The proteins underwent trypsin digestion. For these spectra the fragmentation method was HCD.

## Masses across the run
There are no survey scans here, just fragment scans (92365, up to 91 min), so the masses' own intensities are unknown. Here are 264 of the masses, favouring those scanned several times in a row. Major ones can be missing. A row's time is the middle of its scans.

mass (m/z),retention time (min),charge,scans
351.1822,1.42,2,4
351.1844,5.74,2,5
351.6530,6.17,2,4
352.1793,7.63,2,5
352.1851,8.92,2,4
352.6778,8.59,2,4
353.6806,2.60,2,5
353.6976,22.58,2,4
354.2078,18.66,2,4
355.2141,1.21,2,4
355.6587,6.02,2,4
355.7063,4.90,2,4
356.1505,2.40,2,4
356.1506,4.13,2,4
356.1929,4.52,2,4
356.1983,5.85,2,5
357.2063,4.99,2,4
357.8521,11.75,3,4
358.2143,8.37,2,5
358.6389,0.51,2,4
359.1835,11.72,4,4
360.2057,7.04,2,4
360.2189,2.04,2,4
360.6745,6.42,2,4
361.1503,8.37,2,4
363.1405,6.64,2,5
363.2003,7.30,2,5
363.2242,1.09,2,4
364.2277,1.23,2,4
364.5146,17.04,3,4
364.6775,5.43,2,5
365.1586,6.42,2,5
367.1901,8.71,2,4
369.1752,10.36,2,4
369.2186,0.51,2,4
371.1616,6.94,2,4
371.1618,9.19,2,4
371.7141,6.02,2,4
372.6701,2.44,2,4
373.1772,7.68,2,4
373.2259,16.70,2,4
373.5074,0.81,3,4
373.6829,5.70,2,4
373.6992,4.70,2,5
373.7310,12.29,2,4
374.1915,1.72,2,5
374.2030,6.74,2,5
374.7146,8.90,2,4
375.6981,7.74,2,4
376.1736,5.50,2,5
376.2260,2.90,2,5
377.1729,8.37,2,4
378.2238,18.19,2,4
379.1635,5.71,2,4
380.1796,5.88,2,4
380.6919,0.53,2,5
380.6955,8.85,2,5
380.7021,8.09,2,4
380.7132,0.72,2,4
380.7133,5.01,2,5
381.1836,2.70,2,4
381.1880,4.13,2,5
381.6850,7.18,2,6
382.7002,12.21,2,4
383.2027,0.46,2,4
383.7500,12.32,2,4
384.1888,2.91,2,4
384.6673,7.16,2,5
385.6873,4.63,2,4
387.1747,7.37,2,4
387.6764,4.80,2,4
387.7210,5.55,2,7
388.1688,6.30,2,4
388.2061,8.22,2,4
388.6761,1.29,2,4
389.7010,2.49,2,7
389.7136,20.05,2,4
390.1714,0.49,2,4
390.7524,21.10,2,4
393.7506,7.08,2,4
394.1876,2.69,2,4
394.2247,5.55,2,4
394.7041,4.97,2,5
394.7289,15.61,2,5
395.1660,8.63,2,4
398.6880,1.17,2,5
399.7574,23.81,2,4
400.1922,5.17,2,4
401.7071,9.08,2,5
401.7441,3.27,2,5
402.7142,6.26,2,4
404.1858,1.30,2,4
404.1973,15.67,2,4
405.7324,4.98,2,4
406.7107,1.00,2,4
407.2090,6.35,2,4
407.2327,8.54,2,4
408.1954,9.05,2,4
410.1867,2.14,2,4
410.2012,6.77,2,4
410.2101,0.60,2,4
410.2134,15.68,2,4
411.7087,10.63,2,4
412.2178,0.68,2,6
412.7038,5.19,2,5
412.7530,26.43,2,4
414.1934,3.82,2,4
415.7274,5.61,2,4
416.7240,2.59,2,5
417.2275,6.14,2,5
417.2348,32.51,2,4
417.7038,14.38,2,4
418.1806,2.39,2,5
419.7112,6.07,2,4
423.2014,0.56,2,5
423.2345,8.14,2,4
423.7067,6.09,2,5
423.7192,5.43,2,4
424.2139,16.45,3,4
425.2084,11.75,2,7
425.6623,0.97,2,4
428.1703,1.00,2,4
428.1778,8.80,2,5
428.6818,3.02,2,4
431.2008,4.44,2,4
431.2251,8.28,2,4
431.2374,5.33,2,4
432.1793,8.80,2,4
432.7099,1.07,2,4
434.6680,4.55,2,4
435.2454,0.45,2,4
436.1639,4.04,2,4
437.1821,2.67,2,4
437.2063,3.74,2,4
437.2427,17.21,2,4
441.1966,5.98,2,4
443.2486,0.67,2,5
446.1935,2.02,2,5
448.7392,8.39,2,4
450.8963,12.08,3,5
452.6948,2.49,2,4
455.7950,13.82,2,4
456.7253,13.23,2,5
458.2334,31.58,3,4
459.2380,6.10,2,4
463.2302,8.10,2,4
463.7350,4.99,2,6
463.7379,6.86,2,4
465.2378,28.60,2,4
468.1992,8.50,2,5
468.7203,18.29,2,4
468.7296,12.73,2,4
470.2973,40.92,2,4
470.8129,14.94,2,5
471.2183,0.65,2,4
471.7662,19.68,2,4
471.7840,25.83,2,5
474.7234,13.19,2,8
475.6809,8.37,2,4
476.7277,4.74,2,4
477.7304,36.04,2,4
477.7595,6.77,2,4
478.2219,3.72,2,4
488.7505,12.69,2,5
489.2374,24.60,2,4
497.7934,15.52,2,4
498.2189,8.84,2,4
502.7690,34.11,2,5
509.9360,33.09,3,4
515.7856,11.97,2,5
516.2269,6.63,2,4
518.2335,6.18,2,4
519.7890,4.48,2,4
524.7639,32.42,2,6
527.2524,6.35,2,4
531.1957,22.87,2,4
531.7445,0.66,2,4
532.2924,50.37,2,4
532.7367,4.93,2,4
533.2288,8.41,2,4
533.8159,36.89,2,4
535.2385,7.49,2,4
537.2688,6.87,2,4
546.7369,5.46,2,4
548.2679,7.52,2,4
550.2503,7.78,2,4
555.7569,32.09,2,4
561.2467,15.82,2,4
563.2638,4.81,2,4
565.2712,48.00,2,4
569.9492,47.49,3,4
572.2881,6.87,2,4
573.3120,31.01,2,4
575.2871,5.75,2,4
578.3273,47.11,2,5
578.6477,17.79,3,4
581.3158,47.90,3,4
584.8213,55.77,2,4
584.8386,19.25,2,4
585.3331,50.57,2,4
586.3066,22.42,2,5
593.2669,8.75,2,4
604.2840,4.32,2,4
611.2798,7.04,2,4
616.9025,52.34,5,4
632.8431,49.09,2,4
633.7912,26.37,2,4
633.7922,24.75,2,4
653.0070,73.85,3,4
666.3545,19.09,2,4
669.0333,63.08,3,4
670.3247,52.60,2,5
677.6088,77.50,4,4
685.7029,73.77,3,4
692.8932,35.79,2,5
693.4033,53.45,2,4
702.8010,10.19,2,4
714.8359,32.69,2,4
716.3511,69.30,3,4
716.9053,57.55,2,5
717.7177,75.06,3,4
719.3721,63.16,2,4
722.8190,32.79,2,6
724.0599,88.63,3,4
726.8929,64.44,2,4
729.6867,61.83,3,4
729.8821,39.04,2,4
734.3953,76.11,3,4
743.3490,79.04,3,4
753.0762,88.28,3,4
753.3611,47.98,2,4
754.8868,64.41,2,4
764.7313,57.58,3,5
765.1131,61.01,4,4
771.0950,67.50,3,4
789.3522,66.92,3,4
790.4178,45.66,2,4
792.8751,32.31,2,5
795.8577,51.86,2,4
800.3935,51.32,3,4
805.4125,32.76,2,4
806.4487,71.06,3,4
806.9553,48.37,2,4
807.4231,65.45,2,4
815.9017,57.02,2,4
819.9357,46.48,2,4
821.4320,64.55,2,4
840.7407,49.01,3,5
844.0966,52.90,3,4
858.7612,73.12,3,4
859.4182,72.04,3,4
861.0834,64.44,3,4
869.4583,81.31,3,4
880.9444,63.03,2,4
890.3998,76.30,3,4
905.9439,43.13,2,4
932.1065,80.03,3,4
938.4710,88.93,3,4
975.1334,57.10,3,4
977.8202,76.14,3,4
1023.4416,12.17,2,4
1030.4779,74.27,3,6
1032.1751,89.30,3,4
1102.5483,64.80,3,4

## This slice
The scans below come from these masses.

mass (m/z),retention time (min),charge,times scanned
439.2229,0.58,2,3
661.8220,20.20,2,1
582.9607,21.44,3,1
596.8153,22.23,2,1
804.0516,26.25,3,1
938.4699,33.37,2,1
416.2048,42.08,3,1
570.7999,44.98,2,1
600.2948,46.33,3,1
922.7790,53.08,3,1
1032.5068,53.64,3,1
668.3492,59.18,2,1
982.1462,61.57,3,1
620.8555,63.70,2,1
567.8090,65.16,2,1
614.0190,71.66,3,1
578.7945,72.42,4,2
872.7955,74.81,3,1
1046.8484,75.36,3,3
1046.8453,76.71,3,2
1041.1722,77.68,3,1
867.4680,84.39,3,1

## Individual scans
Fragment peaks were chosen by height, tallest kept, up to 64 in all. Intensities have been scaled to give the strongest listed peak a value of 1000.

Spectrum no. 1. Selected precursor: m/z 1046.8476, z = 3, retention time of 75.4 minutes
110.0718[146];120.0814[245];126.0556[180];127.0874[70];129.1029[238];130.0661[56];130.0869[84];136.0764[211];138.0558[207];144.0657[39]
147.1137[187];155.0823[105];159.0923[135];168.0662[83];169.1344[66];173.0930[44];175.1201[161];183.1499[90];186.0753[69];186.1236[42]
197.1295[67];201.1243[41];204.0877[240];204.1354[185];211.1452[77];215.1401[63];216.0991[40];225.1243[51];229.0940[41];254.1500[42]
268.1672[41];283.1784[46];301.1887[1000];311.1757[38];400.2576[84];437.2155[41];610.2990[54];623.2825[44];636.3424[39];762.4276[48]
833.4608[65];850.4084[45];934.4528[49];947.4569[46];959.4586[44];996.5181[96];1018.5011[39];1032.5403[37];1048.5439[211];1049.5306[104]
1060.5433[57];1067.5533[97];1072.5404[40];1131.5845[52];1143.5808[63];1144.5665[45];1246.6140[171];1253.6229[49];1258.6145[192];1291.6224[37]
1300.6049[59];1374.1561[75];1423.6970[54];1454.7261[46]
First choice: GPLENLTDHLSDPVNNNAWAFATNFVPGK, fair, 70% or GPLENLTDHISDPVNNNAWAFATNFVPGK, speculative, 20%
These differ only by I and L, which have the same mass.
What each peak is, taking the likeliest candidate: y3+ 301.1887; F immonium 120.0814; y1-H2O+ 129.1029; y1+ 147.1137; y2+ 204.1354; H immonium 110.0718; W immonium 159.0923; b2+ 155.0823; y1-NH3+ 130.0869; y4+ 400.2576; a2+ 127.0874; y8+ 833.4608; internal PVNNNA 610.2990; y3-H2O+ 283.1784; b16-NH3++ 850.4084; b9-H2O+ 959.4586; y2-H2O+ 186.1236; internal VPG 254.1500; b3+ 268.1672; b10-H2O+ 1072.5404; internal PVN 311.1757

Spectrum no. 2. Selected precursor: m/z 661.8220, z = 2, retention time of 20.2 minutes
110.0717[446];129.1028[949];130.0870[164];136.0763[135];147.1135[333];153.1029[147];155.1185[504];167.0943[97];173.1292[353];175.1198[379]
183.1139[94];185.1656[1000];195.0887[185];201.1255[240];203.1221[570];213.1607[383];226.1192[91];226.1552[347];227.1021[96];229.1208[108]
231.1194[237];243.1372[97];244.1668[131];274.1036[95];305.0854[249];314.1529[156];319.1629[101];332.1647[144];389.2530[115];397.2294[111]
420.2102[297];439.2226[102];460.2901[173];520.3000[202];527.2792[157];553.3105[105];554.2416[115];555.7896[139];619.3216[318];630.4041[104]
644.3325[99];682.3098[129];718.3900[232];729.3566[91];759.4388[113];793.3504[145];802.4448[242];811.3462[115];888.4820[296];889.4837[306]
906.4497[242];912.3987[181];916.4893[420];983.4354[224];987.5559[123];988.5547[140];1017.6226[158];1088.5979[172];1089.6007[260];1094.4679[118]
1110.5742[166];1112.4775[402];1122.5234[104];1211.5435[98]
First choice: LSSEGMVGQTSAR, good, 90%
What each peak is: y1+ 175.1198; a2+ 173.1292; y6+ 619.3216; y9+ 906.4497; b2+ 201.1255; y7+ 718.3900; y11+ 1122.5234; b2-H2O+ 183.1139
Probably co-isolated: IVEATEQDYEK, 2+, precursor 662.82. Ions: y1+ 147.1135; b2+ 213.1607; y3+ 439.2226; y5+ 682.3098; y6+ 811.3462; y7+ 912.3987; y8+ 983.4354; y9+ 1112.4775; y10+ 1211.5435

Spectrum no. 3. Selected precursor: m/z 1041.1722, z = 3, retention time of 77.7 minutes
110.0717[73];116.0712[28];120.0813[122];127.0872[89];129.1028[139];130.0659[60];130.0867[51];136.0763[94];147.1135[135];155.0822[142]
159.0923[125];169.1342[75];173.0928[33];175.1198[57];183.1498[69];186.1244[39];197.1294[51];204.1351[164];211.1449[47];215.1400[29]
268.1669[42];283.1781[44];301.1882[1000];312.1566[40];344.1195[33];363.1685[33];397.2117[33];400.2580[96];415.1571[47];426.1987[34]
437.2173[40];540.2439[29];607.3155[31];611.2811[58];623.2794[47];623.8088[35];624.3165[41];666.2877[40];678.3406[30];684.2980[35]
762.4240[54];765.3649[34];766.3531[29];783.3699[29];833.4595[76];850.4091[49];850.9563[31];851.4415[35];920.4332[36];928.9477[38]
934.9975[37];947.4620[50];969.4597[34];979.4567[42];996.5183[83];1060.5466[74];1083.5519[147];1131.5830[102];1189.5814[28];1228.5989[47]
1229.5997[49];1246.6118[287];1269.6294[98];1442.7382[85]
First choice: GPLEN[-17.0265]LTDHLSDPVNNNAWAFATNFVPGK, speculative, 25% or GPLEN[-17.0265]LTDHISDPVNNNAWAFATNFVPGK, speculative, 5%
These differ only by I and L, which have the same mass.
What each peak is, taking the likeliest candidate: y3+ 301.1882; y2+ 204.1351; b2+ 155.0822; y1-H2O+ 129.1028; y1+ 147.1135; W immonium 159.0923; F immonium 120.0813; y4+ 400.2580; a2+ 127.0872; y8+ 833.4595; internal PV-CO 169.1342; H immonium 110.0717; internal PL-CO 183.1498; y7+ 762.4240; internal PV 197.1294; y1-NH3+ 130.0867; b16++ 850.4091; internal PL 211.1449; y3-H2O+ 283.1781; b3+ 268.1669; internal N[-17.0265]LT 312.1566; y2-H2O+ 186.1244; internal DPVN 426.1987; b4+ 397.2117; internal AT 173.0928; internal TNF 363.1685; b6+ 607.3155; internal LT 215.1400

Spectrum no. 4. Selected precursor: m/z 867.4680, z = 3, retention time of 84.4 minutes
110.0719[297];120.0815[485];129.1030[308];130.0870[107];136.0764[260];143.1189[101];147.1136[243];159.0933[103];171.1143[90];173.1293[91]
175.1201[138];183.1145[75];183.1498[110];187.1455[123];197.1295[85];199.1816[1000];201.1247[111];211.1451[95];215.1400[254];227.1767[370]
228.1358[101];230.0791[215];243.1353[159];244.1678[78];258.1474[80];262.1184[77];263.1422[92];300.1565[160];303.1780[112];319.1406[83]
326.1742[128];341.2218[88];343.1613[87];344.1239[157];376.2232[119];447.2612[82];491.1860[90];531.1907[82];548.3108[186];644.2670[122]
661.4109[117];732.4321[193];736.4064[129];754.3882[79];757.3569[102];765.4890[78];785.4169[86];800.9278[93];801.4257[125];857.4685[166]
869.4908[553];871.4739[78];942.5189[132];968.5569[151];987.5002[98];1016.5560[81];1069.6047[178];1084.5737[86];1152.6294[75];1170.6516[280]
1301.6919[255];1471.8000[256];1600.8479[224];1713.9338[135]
First choice: IINDNFGIIEGLMTTVHAITATQK, good, 90%
What each peak is: a2+ 199.1816; y8+ 869.4908; F immonium 120.0815; b2+ 227.1767; y1-H2O+ 129.1030; H immonium 110.0719; y11+ 1170.6516; y14+ 1471.8000; y12+ 1301.6919; internal IT 215.1400; y1+ 147.1136; y15+ 1600.8479; internal ND 230.0791; y7+ 732.4321; y5+ 548.3108; y10+ 1069.6047; y16++ 857.4685; internal IEG 300.1565; internal IE 243.1353; internal NDN 344.1239; y9+ 968.5569; y16+ 1713.9338; y18++ 942.5189; y14++ 736.4064; y15++ iso1 801.4257; internal IT-CO 187.1455; y3+ 376.2232; internal TV 201.1247; y1-NH3+ 130.0870; b7-NH3+ 757.3569; internal IN 228.1358; internal GI-CO 143.1189; y15++ 800.9278; internal TV-CO 173.1293; internal GI 171.1143; b3+ 341.2218; internal IND 343.1613; internal IT-H2O 197.1295; internal NFG 319.1406; y4+ 447.2612; y2-NH3+ 258.1474; internal NF 262.1184; y11-H2O+ 1152.6294; internal TV-H2O 183.1145

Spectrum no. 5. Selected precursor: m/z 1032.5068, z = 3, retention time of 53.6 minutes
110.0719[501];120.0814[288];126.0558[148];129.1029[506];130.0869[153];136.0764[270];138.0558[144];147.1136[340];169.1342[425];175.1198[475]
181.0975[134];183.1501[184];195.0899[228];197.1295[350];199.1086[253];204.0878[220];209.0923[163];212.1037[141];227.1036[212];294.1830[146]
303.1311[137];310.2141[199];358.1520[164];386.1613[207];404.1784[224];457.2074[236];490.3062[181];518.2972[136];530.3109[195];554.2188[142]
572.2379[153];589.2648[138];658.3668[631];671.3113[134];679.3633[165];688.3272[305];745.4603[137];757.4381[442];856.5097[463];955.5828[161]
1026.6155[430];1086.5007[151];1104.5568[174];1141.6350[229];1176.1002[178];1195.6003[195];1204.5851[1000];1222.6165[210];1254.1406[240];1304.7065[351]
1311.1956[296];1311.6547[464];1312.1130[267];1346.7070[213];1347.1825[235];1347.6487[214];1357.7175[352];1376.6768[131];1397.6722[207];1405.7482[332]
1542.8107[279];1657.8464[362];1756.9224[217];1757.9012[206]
First choice: SSQTANVGGSSYTVVDHTYDAVVVGAGGAGLR, firm, 99%
What each peak is: y25++ 1204.5851; y8+ 658.3668; H immonium 110.0719; y1+ 175.1198; y10+ 856.5097; y9+ 757.4381; y12+ 1026.6155; y17+ 1657.8464; y14+ 1304.7065; y15+ 1405.7482; b7+ 688.3272; y16+ 1542.8107; Y immonium 136.0764; b27++ 1312.1130; y26++ 1254.1406; b5-H2O+ 457.2074; y13+ 1141.6350; b4+ 404.1784; y18+ 1756.9224; y28++ 1346.7070; b4-H2O+ 386.1613; y25-H2O++ 1195.6003; y6+ 530.3109; y24++ 1176.1002; y11+ 955.5828; b6-NH3+ 572.2379; b6+ 589.2648; b3+ 303.1311; b7-NH3+ 671.3113

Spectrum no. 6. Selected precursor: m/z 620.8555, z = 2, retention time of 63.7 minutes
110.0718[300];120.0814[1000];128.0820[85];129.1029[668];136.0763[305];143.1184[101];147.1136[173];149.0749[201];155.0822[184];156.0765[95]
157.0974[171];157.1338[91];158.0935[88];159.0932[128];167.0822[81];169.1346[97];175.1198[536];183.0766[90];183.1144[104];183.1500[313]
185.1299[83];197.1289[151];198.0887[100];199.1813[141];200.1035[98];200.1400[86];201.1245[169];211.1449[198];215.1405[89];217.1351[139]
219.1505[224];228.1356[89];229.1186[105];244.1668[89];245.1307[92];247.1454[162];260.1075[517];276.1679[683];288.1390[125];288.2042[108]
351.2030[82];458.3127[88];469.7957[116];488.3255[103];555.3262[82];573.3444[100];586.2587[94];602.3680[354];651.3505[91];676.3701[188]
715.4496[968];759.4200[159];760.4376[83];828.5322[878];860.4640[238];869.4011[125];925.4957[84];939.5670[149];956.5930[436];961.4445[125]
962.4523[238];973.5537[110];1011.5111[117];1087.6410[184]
First choice: IGPLTWDALVR, good, 90%
What each peak is: y1+ 175.1198; y7+ 860.4640; y6+ 759.4200; W immonium 159.0932; y8+ 973.5537; a2+ 143.1184; y5+ 573.3444; y1-NH3+ 158.0935; y4+ 458.3127; y5-H2O+ 555.3262

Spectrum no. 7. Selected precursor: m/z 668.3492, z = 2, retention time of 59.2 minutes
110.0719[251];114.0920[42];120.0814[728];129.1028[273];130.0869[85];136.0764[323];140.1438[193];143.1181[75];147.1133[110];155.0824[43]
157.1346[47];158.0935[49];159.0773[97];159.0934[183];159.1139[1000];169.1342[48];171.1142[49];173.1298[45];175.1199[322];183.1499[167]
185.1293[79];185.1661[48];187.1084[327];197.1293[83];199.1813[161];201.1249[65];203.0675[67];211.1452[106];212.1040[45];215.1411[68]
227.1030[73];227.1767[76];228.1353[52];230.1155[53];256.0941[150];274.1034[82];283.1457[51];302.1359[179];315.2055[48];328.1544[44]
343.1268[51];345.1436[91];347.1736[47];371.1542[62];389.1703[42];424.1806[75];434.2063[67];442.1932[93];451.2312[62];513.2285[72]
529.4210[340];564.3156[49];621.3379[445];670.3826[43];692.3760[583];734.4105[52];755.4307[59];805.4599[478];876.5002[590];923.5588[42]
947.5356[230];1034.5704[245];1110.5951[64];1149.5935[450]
First choice: SVDSAALAGLFER, firm, 99%
What each peak is: a2+ 159.1139; F immonium 120.0814; y8+ 876.5002; y6+ 692.3760; y7+ 805.4599; y11+ 1149.5935; y5+ 621.3379; b2+ 187.1084; y1+ 175.1199; y10+ 1034.5704; y9+ 947.5356; b3+ 302.1359; internal DSA-H2O 256.0941; internal SA 159.0773; b5-H2O+ 442.1932; internal DSAA 345.1436; internal DSA 274.1034; internal AL 185.1293; internal GL-CO 143.1181; b6-H2O+ 513.2285; y3-NH3+ 434.2063; internal DS 203.0675; y3+ 451.2312; b4-H2O+ 371.1542; internal SAA 230.1155; internal GL 171.1142; y4+ 564.3156; y1-NH3+ 158.0935; internal AL-CO 157.1346; internal SAA-H2O 212.1040; b4+ 389.1703

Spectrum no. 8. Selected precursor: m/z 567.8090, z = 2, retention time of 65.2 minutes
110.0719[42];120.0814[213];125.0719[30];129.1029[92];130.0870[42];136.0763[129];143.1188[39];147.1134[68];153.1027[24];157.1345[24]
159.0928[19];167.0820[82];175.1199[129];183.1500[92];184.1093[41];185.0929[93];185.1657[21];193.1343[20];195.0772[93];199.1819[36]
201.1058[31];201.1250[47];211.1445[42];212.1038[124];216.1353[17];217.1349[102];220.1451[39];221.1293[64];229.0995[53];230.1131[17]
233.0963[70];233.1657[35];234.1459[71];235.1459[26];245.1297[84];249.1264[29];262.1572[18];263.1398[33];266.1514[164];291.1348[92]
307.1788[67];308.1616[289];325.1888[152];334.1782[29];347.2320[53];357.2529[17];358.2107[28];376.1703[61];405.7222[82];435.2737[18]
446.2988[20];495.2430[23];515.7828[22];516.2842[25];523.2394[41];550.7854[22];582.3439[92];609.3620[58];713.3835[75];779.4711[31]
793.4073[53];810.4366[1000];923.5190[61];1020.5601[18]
First choice: NPLPMFFLR, firm, 99%
What each peak is: y6+ 810.4366; b3-NH3+ 308.1616; F immonium 120.0814; b3+ 325.1888; y1+ 175.1199; b2+ 212.1038; b2-NH3+ 195.0772; y4+ 582.3439; internal PL-CO 183.1500; y6++ 405.7222; y5+ 713.3835; b3-H2O+ 307.1788; y7+ 923.5190; internal PMF 376.1703; y6-NH3+ 793.4073; internal PM 229.0995; internal PL 211.1445; a2+ 184.1093; internal PMFF 523.2394; internal PM-CO 201.1058; y3+ 435.2737

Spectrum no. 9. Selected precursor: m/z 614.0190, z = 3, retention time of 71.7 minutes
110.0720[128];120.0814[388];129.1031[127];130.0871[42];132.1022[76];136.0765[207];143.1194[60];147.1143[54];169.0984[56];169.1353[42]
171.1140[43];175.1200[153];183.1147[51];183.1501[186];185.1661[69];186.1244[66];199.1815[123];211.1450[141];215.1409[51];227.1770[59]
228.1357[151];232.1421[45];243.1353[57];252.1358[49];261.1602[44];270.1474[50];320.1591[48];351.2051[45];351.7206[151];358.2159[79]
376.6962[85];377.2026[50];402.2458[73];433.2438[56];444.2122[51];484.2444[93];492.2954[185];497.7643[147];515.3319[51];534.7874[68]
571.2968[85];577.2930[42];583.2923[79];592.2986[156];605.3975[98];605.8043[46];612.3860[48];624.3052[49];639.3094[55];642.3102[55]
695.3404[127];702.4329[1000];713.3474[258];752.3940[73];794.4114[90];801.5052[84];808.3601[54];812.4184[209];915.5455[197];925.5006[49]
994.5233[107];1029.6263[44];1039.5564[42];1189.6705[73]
First choice: PATVDTGAVINVPLFIGR, good, 90%
What each peak is: y6+ 702.4329; F immonium 120.0814; b8+ 713.3474; b9+ 812.4184; y8+ 915.5455; internal PL-CO 183.1501; y4+ 492.2954; y1+ 175.1200; internal IN 228.1357; y6++ 351.7206; internal PL 211.1450; b8-H2O+ 695.3404; b5+ 484.2444; b9-H2O+ 794.4114; y7+ 801.5052; internal PLF 358.2159; internal AV-CO 143.1194; b2+ 169.0984; b7+ 642.3102; b3+ 270.1474; b7-H2O+ 624.3052; b3-H2O+ 252.1358; b10+ 925.5006; b4-H2O+ 351.2051; y2+ 232.1421; internal LF 261.1602; internal AV 171.1140; b11+ 1039.5564

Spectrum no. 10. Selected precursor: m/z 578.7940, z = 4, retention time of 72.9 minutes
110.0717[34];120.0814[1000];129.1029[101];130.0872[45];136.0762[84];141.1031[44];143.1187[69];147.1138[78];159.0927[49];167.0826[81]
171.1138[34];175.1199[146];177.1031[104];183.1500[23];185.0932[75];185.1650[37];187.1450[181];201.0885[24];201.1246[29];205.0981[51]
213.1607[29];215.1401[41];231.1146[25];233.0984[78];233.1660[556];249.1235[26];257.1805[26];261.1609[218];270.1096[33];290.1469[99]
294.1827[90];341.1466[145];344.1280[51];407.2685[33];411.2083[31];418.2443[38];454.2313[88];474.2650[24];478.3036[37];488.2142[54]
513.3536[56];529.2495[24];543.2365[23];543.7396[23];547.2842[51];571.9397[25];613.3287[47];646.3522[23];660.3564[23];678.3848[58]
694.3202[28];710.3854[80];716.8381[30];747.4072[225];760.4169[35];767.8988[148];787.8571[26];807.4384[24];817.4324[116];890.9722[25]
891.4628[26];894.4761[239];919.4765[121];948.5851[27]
First choice: EMTLGFVDLLRDDFIEKDR, firm, 99%
What each peak is: F immonium 120.0814; y12++ 767.8988; y1+ 175.1199; y15++ 919.4765; y13++ 817.4324; y2+ 290.1469; y11++ 710.3854; a2+ 233.0984; y4+ 547.2842; b3-H2O+ 344.1280; y15+++ 613.3287; y3+ 418.2443; y14++ 890.9722; y6+ 807.4384

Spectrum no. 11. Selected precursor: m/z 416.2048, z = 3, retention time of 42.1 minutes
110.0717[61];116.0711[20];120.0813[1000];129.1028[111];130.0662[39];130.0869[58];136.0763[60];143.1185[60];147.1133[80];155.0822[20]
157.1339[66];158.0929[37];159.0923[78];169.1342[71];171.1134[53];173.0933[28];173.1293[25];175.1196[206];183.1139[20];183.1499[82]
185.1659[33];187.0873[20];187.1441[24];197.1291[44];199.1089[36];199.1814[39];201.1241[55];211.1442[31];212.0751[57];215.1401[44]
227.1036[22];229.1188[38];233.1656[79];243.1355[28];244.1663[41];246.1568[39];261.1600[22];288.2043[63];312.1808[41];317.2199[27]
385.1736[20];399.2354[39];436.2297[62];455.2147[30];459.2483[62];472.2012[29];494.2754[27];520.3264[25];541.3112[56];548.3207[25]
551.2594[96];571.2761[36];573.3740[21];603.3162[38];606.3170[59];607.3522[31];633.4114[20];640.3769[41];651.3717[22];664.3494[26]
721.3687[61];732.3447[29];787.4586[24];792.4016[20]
First choice: PVEEWFFHR, firm, 99%
What each peak is: F immonium 120.0813; y1+ 175.1196; W immonium 159.0923; a2+ 169.1342; y3+ 459.2483; H immonium 110.0717; y4+ 606.3170; internal VE-CO 201.1241; b2+ 197.1291; y2+ 312.1808; internal VE 229.1188; y1-NH3+ 158.0929; b4+ 455.2147; y5+ 792.4016

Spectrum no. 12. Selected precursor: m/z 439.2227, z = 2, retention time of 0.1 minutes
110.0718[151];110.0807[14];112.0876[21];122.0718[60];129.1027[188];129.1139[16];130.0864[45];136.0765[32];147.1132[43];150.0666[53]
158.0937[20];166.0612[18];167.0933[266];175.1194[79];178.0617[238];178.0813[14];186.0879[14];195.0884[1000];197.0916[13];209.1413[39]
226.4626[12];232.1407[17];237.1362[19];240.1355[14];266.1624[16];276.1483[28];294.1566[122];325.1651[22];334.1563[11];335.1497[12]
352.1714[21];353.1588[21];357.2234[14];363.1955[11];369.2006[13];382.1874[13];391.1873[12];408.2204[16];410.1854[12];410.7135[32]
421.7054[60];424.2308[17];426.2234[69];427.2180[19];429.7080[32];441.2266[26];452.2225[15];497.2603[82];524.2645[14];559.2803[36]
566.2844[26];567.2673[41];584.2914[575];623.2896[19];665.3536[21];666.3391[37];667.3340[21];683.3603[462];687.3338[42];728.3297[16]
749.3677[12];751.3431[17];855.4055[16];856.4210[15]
First choice: GHVSAGHGR, firm, 99%
What each peak is: b2+ 195.0884; y6+ 584.2914; y7+ 683.3603; a2+ 167.0933; H immonium 110.0718; b3+ 294.1566; y5+ 497.2603; y1+ 175.1194; y4+ 426.2234; y6-NH3+ 567.2673; internal HV-CO 209.1413; y7-NH3+ 666.3391; y8++ 410.7135; b3-H2O+ 276.1483; y6-H2O+ 566.2844; R-NH3 immonium 112.0876; b8++ 352.1714; internal SAGH 353.1588; y7-H2O+ 665.3536; y1-NH3+ 158.0937; internal HV 237.1362; y2+ 232.1407; a5+ 424.2308; a3+ 266.1624; R immonium 129.1139; b5+ 452.2225; y3+ 369.2006

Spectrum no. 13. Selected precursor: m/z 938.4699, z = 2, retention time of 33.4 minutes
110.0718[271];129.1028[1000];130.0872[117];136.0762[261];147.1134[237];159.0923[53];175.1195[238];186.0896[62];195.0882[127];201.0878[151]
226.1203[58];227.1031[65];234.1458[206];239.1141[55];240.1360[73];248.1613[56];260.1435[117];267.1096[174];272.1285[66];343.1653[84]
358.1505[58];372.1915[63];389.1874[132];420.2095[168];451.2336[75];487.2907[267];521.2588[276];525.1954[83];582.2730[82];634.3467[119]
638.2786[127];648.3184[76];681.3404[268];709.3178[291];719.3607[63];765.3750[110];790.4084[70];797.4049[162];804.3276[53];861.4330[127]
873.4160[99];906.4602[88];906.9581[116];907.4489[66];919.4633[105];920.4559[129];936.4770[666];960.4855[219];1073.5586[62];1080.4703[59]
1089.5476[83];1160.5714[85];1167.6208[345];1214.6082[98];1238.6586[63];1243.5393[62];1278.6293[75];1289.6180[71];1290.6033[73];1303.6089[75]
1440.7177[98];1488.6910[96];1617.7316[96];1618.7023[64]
First choice: HEEELAPPQQMVPAATK, firm, 99%
What each peak is: y1-H2O+ 129.1028; y11+ 1167.6208; b6+ 709.3178; H immonium 110.0718; internal PPQQMV 681.3404; y5+ 487.2907; y1+ 147.1134; b2+ 267.1096; b5+ 638.2786; y16-NH3++ 861.4330; y1-NH3+ 130.0872; b4+ 525.1954; internal PPQQM 582.2730; internal PPQQ 451.2336; internal PAA 240.1360; y12+ 1238.6586; y2+ 248.1613; a2+ 239.1141

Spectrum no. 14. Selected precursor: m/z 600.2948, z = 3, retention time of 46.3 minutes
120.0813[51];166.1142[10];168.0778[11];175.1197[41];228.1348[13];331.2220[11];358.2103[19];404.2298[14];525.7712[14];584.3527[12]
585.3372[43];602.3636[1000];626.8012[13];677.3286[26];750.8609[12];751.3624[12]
First choice: QGLFTSDQDLFTDRR, firm, 99%
What each peak is: F immonium 120.0813; y1+ 175.1197; y11++ 677.3286; y8++ 525.7712; y6++ 404.2298; y10++ 626.8012; y12++ iso1 751.3624; y12++ 750.8609; y2+ 331.2220; b2-H2O+ 168.0778; y2++ 166.1142

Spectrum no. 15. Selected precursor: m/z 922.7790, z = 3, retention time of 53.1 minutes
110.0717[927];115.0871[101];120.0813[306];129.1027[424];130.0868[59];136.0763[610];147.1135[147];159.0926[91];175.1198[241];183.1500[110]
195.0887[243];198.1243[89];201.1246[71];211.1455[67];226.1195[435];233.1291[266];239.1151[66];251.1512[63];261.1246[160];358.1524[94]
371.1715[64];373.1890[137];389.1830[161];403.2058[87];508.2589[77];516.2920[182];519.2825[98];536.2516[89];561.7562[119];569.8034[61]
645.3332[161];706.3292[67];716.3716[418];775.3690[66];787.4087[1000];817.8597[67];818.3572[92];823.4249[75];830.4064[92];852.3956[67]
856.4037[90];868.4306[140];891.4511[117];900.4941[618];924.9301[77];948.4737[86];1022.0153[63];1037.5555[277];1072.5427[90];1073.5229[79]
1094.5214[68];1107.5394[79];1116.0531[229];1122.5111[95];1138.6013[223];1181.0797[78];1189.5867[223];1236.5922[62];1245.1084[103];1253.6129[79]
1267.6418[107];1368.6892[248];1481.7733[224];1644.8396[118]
First choice: YPQFSTFNHYLTETHLAAEINNR, firm, 99%
What each peak is: y7+ 787.4087; H immonium 110.0717; y8+ 900.4941; Y immonium 136.0763; internal PQ 226.1195; y6+ 716.3716; F immonium 120.0813; y9+ 1037.5555; a2+ 233.1291; y12+ 1368.6892; y1+ 175.1198; y19++ 1116.0531; y13+ 1481.7733; y10+ 1138.6013; y20++ 1189.5867; y4+ 516.2920; b3+ 389.1830; y5+ 645.3332; b2+ 261.1246; y22+++ 868.4306; internal PQF 373.1890; b9++ 561.7562; y14+ 1644.8396; y15++ 891.4511; y11+ 1267.6418; y21-NH3++ 1245.1084; y9++ 519.2825; b9+ 1122.5111; y18++ 1072.5427; b14-H2O++ 856.4037; b4+ 536.2516; internal PQ-CO 198.1243; y3+ 403.2058; y16++ 948.4737; y19-NH3++ 1107.5394; y21++ 1253.6129; y20-NH3++ 1181.0797; b15-H2O++ 924.9301; a4+ 508.2589; b6-H2O+ 706.3292; internal TH 239.1151; b3-H2O+ 371.1715; internal HL 251.1512; y17++ 1022.0153; y10++ 569.8034

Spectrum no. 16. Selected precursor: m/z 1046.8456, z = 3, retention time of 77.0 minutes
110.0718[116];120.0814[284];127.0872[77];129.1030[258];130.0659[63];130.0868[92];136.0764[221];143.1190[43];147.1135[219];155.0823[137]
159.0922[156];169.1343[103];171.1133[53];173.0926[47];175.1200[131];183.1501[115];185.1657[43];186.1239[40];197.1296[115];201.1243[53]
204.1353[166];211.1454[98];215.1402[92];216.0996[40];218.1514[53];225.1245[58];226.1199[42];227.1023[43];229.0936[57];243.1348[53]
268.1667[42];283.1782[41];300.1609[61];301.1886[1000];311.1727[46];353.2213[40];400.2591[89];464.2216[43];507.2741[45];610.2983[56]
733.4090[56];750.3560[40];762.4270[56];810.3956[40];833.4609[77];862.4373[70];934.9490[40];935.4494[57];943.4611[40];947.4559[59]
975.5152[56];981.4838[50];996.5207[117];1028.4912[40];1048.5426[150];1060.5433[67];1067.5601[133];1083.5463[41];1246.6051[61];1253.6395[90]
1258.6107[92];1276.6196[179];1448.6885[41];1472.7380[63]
First choice: GPLENLTDHLSDPVNNNAWAFATNFVPGK, fair, 70% or GPLENLTDHISDPVNNNAWAFATNFVPGK, speculative, 20%
These differ only by I and L, which have the same mass.
What each peak is, taking the likeliest candidate: y3+ 301.1886; F immonium 120.0814; y1-H2O+ 129.1030; y1+ 147.1135; y2+ 204.1353; W immonium 159.0922; b2+ 155.0823; H immonium 110.0718; internal PV 197.1296; internal PL-CO 183.1501; internal PV-CO 169.1343; internal PL 211.1454; internal LT 215.1402; y1-NH3+ 130.0868; y4+ 400.2591; y8+ 833.4609; a2+ 127.0872; internal LE-H2O 225.1245; internal NN 229.0936; internal PVNNNA 610.2983; internal LE 243.1348; internal LS 201.1243; y18++ 981.4838; internal AT 173.0926; internal PVN 311.1727; b3+ 268.1667; y3-H2O+ 283.1782; y2-H2O+ 186.1239; internal TN 216.0996

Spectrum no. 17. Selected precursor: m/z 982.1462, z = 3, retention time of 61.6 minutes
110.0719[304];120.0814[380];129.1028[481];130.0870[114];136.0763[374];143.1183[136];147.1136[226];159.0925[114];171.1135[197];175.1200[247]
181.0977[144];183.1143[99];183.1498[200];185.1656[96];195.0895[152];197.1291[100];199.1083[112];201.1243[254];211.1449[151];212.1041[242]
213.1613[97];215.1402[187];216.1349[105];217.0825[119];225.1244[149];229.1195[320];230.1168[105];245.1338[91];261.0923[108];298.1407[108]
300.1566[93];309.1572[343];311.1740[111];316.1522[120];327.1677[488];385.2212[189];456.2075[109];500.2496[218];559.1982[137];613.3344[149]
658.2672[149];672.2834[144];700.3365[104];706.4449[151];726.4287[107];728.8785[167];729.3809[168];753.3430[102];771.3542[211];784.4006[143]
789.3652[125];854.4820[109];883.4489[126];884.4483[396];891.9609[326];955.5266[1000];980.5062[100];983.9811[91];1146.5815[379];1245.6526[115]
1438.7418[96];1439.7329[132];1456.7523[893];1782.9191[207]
First choice: IDSESGTVIMEPTQPNVYEQLIDHTK, firm, 99%
What each peak is: y12+ 1456.7523; internal PTQ 327.1677; y1-H2O+ 129.1028; b9-H2O+ 884.4483; y9+ 1146.5815; Y immonium 136.0763; internal PTQ-H2O 309.1572; y15++ 891.9609; b2+ 229.1195; H immonium 110.0719; a2+ 201.1243; internal PN 212.1041; y1+ 147.1136; y4+ 500.2496; b8-H2O+ 771.3542; y15+ 1782.9191; internal PT-CO 171.1135; y3+ 385.2212; y12++ iso1 729.3809; y12++ 728.8785; y5+ 613.3344; internal PT-H2O 181.0977; b7-H2O+ 672.2834; y13-NH3++ 784.4006; y12-NH3+ 1439.7329; y15-NH3++ 883.4489; b8+ 789.3652; b3+ 316.1522; internal SE 217.0825; y10+ 1245.6526; y1-NH3+ 130.0870; internal PT 199.1083; internal PNV 311.1740; y7+ 854.4820; internal ME 261.0923; b3-H2O+ 298.1407; internal TQ 230.1168; internal VI 213.1613; internal VI-CO 185.1656; y12-H2O+ 1438.7418; internal IM 245.1338

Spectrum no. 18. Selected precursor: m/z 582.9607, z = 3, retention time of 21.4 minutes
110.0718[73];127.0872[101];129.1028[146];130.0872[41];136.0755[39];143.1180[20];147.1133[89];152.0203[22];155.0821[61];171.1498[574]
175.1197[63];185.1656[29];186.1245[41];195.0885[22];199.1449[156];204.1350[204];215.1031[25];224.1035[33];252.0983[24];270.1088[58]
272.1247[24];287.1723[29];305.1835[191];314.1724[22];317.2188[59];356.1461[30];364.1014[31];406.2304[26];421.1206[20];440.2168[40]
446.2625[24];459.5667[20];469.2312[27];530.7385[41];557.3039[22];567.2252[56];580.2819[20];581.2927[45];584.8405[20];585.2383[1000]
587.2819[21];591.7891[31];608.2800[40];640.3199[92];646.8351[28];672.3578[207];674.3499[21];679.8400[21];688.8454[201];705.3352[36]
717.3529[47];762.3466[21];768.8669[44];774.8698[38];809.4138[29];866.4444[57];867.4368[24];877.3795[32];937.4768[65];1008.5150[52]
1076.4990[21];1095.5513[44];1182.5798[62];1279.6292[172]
First choice: VVDGPPSSAAGHPEEIGK, firm, 99%
What each peak is: a2+ 171.1498; y6+ 672.3578; y2+ 204.1350; y14++ 688.8454; y13+ 1279.6292; b2+ 199.1449; y1-H2O+ 129.1028; internal GP-CO 127.0872; y13++ 640.3199; y1+ 147.1133; H immonium 110.0718; y9+ 937.4768; y12+ 1182.5798; internal GP 155.0821; y3+ 317.2188; internal DGP 270.1088; y8+ 866.4444; y10+ 1008.5150; y15++ 717.3529; y11+ 1095.5513; y2-H2O+ 186.1245; y1-NH3+ 130.0872; internal PPSSA 440.2168; y16++ 774.8698; y12++ 591.7891; internal PEE 356.1461; y7+ 809.4138; internal PEEI 469.2312; internal VD 215.1031; internal VDG 272.1247; y4+ 446.2625; b3+ 314.1724; internal GH 195.0885; y14-H2O++ 679.8400

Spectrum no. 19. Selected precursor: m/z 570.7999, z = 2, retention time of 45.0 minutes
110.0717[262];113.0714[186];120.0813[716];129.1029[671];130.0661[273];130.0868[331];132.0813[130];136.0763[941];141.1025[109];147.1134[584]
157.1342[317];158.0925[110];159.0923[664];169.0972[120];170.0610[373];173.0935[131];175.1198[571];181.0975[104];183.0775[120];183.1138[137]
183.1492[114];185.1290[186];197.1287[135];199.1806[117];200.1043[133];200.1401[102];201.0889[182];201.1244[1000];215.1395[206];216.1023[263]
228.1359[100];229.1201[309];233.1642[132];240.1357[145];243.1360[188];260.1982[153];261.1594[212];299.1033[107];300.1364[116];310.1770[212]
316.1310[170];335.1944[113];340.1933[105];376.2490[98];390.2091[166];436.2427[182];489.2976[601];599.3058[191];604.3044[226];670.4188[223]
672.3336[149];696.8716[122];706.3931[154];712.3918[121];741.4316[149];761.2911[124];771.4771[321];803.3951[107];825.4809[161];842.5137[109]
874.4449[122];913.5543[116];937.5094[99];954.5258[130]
First choice: WELIYTTSK, firm, 99%
What each peak is: Y immonium 136.0763; y1-H2O+ 129.1029; W immonium 159.0923; y1+ 147.1134; y1-NH3+ 130.0868; y5+ 599.3058; y4+ 436.2427; b2+ 316.1310; y7+ 825.4809; y8+ 954.5258; y6+ 712.3918; y3+ 335.1944

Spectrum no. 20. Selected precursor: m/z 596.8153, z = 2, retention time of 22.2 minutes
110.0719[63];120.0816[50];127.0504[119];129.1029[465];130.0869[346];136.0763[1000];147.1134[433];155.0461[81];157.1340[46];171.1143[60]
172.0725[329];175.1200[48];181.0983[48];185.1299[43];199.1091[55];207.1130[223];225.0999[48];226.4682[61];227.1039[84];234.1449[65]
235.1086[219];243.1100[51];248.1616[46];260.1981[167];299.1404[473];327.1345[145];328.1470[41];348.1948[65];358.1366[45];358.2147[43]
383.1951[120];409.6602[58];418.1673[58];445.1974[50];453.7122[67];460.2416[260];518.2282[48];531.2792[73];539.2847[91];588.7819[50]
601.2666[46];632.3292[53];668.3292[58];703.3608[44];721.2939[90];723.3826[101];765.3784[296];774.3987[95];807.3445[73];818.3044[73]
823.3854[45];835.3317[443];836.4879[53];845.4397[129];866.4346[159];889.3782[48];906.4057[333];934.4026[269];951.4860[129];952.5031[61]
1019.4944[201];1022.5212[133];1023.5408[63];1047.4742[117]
First choice: FSLAAEGEAGIK, firm, 99%
What each peak is: y1-H2O+ 129.1029; y1+ 147.1134; y1-NH3+ 130.0869; a2+ 207.1130; b2+ 235.1086; y2+ 260.1981; y9+ 845.4397; y8+ 774.3987; b3+ 348.1948; F immonium 120.0816; y7+ 703.3608

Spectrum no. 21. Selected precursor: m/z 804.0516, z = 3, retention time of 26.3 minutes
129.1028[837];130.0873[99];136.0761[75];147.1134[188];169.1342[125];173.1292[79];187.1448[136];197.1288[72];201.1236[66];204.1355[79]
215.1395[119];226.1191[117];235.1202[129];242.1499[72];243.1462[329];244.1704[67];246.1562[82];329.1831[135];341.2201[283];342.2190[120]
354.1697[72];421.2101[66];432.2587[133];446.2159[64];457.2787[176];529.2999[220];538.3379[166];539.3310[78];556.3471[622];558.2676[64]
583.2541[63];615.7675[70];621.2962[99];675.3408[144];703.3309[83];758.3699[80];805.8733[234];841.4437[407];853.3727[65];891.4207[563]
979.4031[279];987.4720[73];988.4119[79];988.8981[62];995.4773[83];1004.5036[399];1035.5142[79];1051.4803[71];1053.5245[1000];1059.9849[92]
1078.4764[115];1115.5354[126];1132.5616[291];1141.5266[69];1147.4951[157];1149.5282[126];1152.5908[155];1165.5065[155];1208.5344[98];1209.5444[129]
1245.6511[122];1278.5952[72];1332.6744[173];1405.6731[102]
First choice: KYEAEDQDVSLQLSEQDREK, firm, 99%
What each peak is: y1-H2O+ 129.1028; y7+ 891.4207; y8+ 1004.5036; y9+ 1132.5616; b8+ 979.4031; y1+ 147.1134; y11+ 1332.6744; b10-H2O+ 1147.4951; b10+ 1165.5065; y5+ 675.3408; y3+ 432.2587; y9-NH3+ 1115.5354; y10+ 1245.6511; b9+ 1078.4764; y1-NH3+ 130.0873; b5+ 621.2962; y18++ 1059.9849; y17++ 995.4773; Y immonium 136.0761; y8-NH3+ 987.4720; b11+ 1278.5952; y18-NH3++ 1051.4803; y19++ 1141.5266; b3+ 421.2101; y7++ 446.2159; y9-NH3++ 558.2676; b10++ 583.2541
Probably co-isolated: TLNKVPDPTNPVEGK, 2+, precursor 804.93. Ions: y2+ 204.1355; b2+ 215.1395; b3+ 329.1831; b4+ 457.2787; y5+ 529.2999; b5+ 556.3471; y8+ 841.4437; y10+ 1053.5245; y11+ 1152.5908

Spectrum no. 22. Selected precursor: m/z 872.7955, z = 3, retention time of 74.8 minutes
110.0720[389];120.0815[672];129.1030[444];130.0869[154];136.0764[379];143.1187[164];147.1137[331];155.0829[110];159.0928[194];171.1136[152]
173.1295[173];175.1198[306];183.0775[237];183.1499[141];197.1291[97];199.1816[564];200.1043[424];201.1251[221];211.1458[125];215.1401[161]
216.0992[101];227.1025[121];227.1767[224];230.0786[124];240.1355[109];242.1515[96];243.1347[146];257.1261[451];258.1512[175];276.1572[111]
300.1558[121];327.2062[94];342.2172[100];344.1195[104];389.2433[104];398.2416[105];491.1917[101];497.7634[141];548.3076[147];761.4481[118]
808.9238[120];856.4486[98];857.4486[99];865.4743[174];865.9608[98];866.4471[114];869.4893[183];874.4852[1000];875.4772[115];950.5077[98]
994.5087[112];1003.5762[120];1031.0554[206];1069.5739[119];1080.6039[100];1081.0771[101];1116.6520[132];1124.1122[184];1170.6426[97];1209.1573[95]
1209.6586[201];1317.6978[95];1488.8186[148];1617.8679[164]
Against scan 4, the neutral mass is about 15.98 Da heavier. The peaks in common include that scan's b2+, y1+, y5+ and y8+. Moved by the same mass, divided by the ion's charge: that scan's y12+ to 1317.6978, y15++ to 808.9238, y16++ to 865.4743.
First choice: IINDNFGIIEGLM[+15.9949]TTVHAITATQK, good, 90%
What each peak is: F immonium 120.0815; a2+ 199.1816; y1-H2O+ 129.1030; H immonium 110.0720; y1+ 147.1137; b2+ 227.1767; y8+ 869.4893; y16++ 865.4743; y1-NH3+ 130.0869; y5+ 548.3076; internal IEG 300.1558; y15++ 808.9238; internal NDN 344.1195; internal NDNF 491.1917; y20++ 1081.0771; y12+ 1317.6978

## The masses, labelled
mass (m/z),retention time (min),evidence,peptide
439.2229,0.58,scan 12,GHVSAGHGR
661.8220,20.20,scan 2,LSSEGMVGQTSAR
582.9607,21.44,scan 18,VVDGPPSSAAGHPEEIGK
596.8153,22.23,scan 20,FSLAAEGEAGIK
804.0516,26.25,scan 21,KYEAEDQDVSLQLSEQDREK
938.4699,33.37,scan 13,HEEELAPPQQMVPAATK
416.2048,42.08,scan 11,PVEEWFFHR
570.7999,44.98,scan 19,WELIYTTSK
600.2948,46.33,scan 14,QGLFTSDQDLFTDRR
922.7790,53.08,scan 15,YPQFSTFNHYLTETHLAAEINNR
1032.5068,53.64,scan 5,SSQTANVGGSSYTVVDHTYDAVVVGAGGAGLR
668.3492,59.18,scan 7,SVDSAALAGLFER
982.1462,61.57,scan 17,IDSESGTVIMEPTQPNVYEQLIDHTK
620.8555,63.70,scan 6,IGPLTWDALVR
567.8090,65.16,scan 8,NPLPMFFLR
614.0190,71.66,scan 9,PATVDTGAVINVPLFIGR
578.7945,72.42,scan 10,EMTLGFVDLLRDDFIEKDR
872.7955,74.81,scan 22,IINDNFGIIEGLM[+15.9949]TTVHAITATQK
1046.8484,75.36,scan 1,GPLENLTDHLSDPVNNNAWAFATNFVPGK (I or L uncertain)
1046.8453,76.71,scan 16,GPLENLTDHLSDPVNNNAWAFATNFVPGK (I or L uncertain)
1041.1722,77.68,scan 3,GPLEN[-17.0265]LTDHLSDPVNNNAWAFATNFVPGK (only a guess)
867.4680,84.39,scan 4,IINDNFGIIEGLMTTVHAITATQK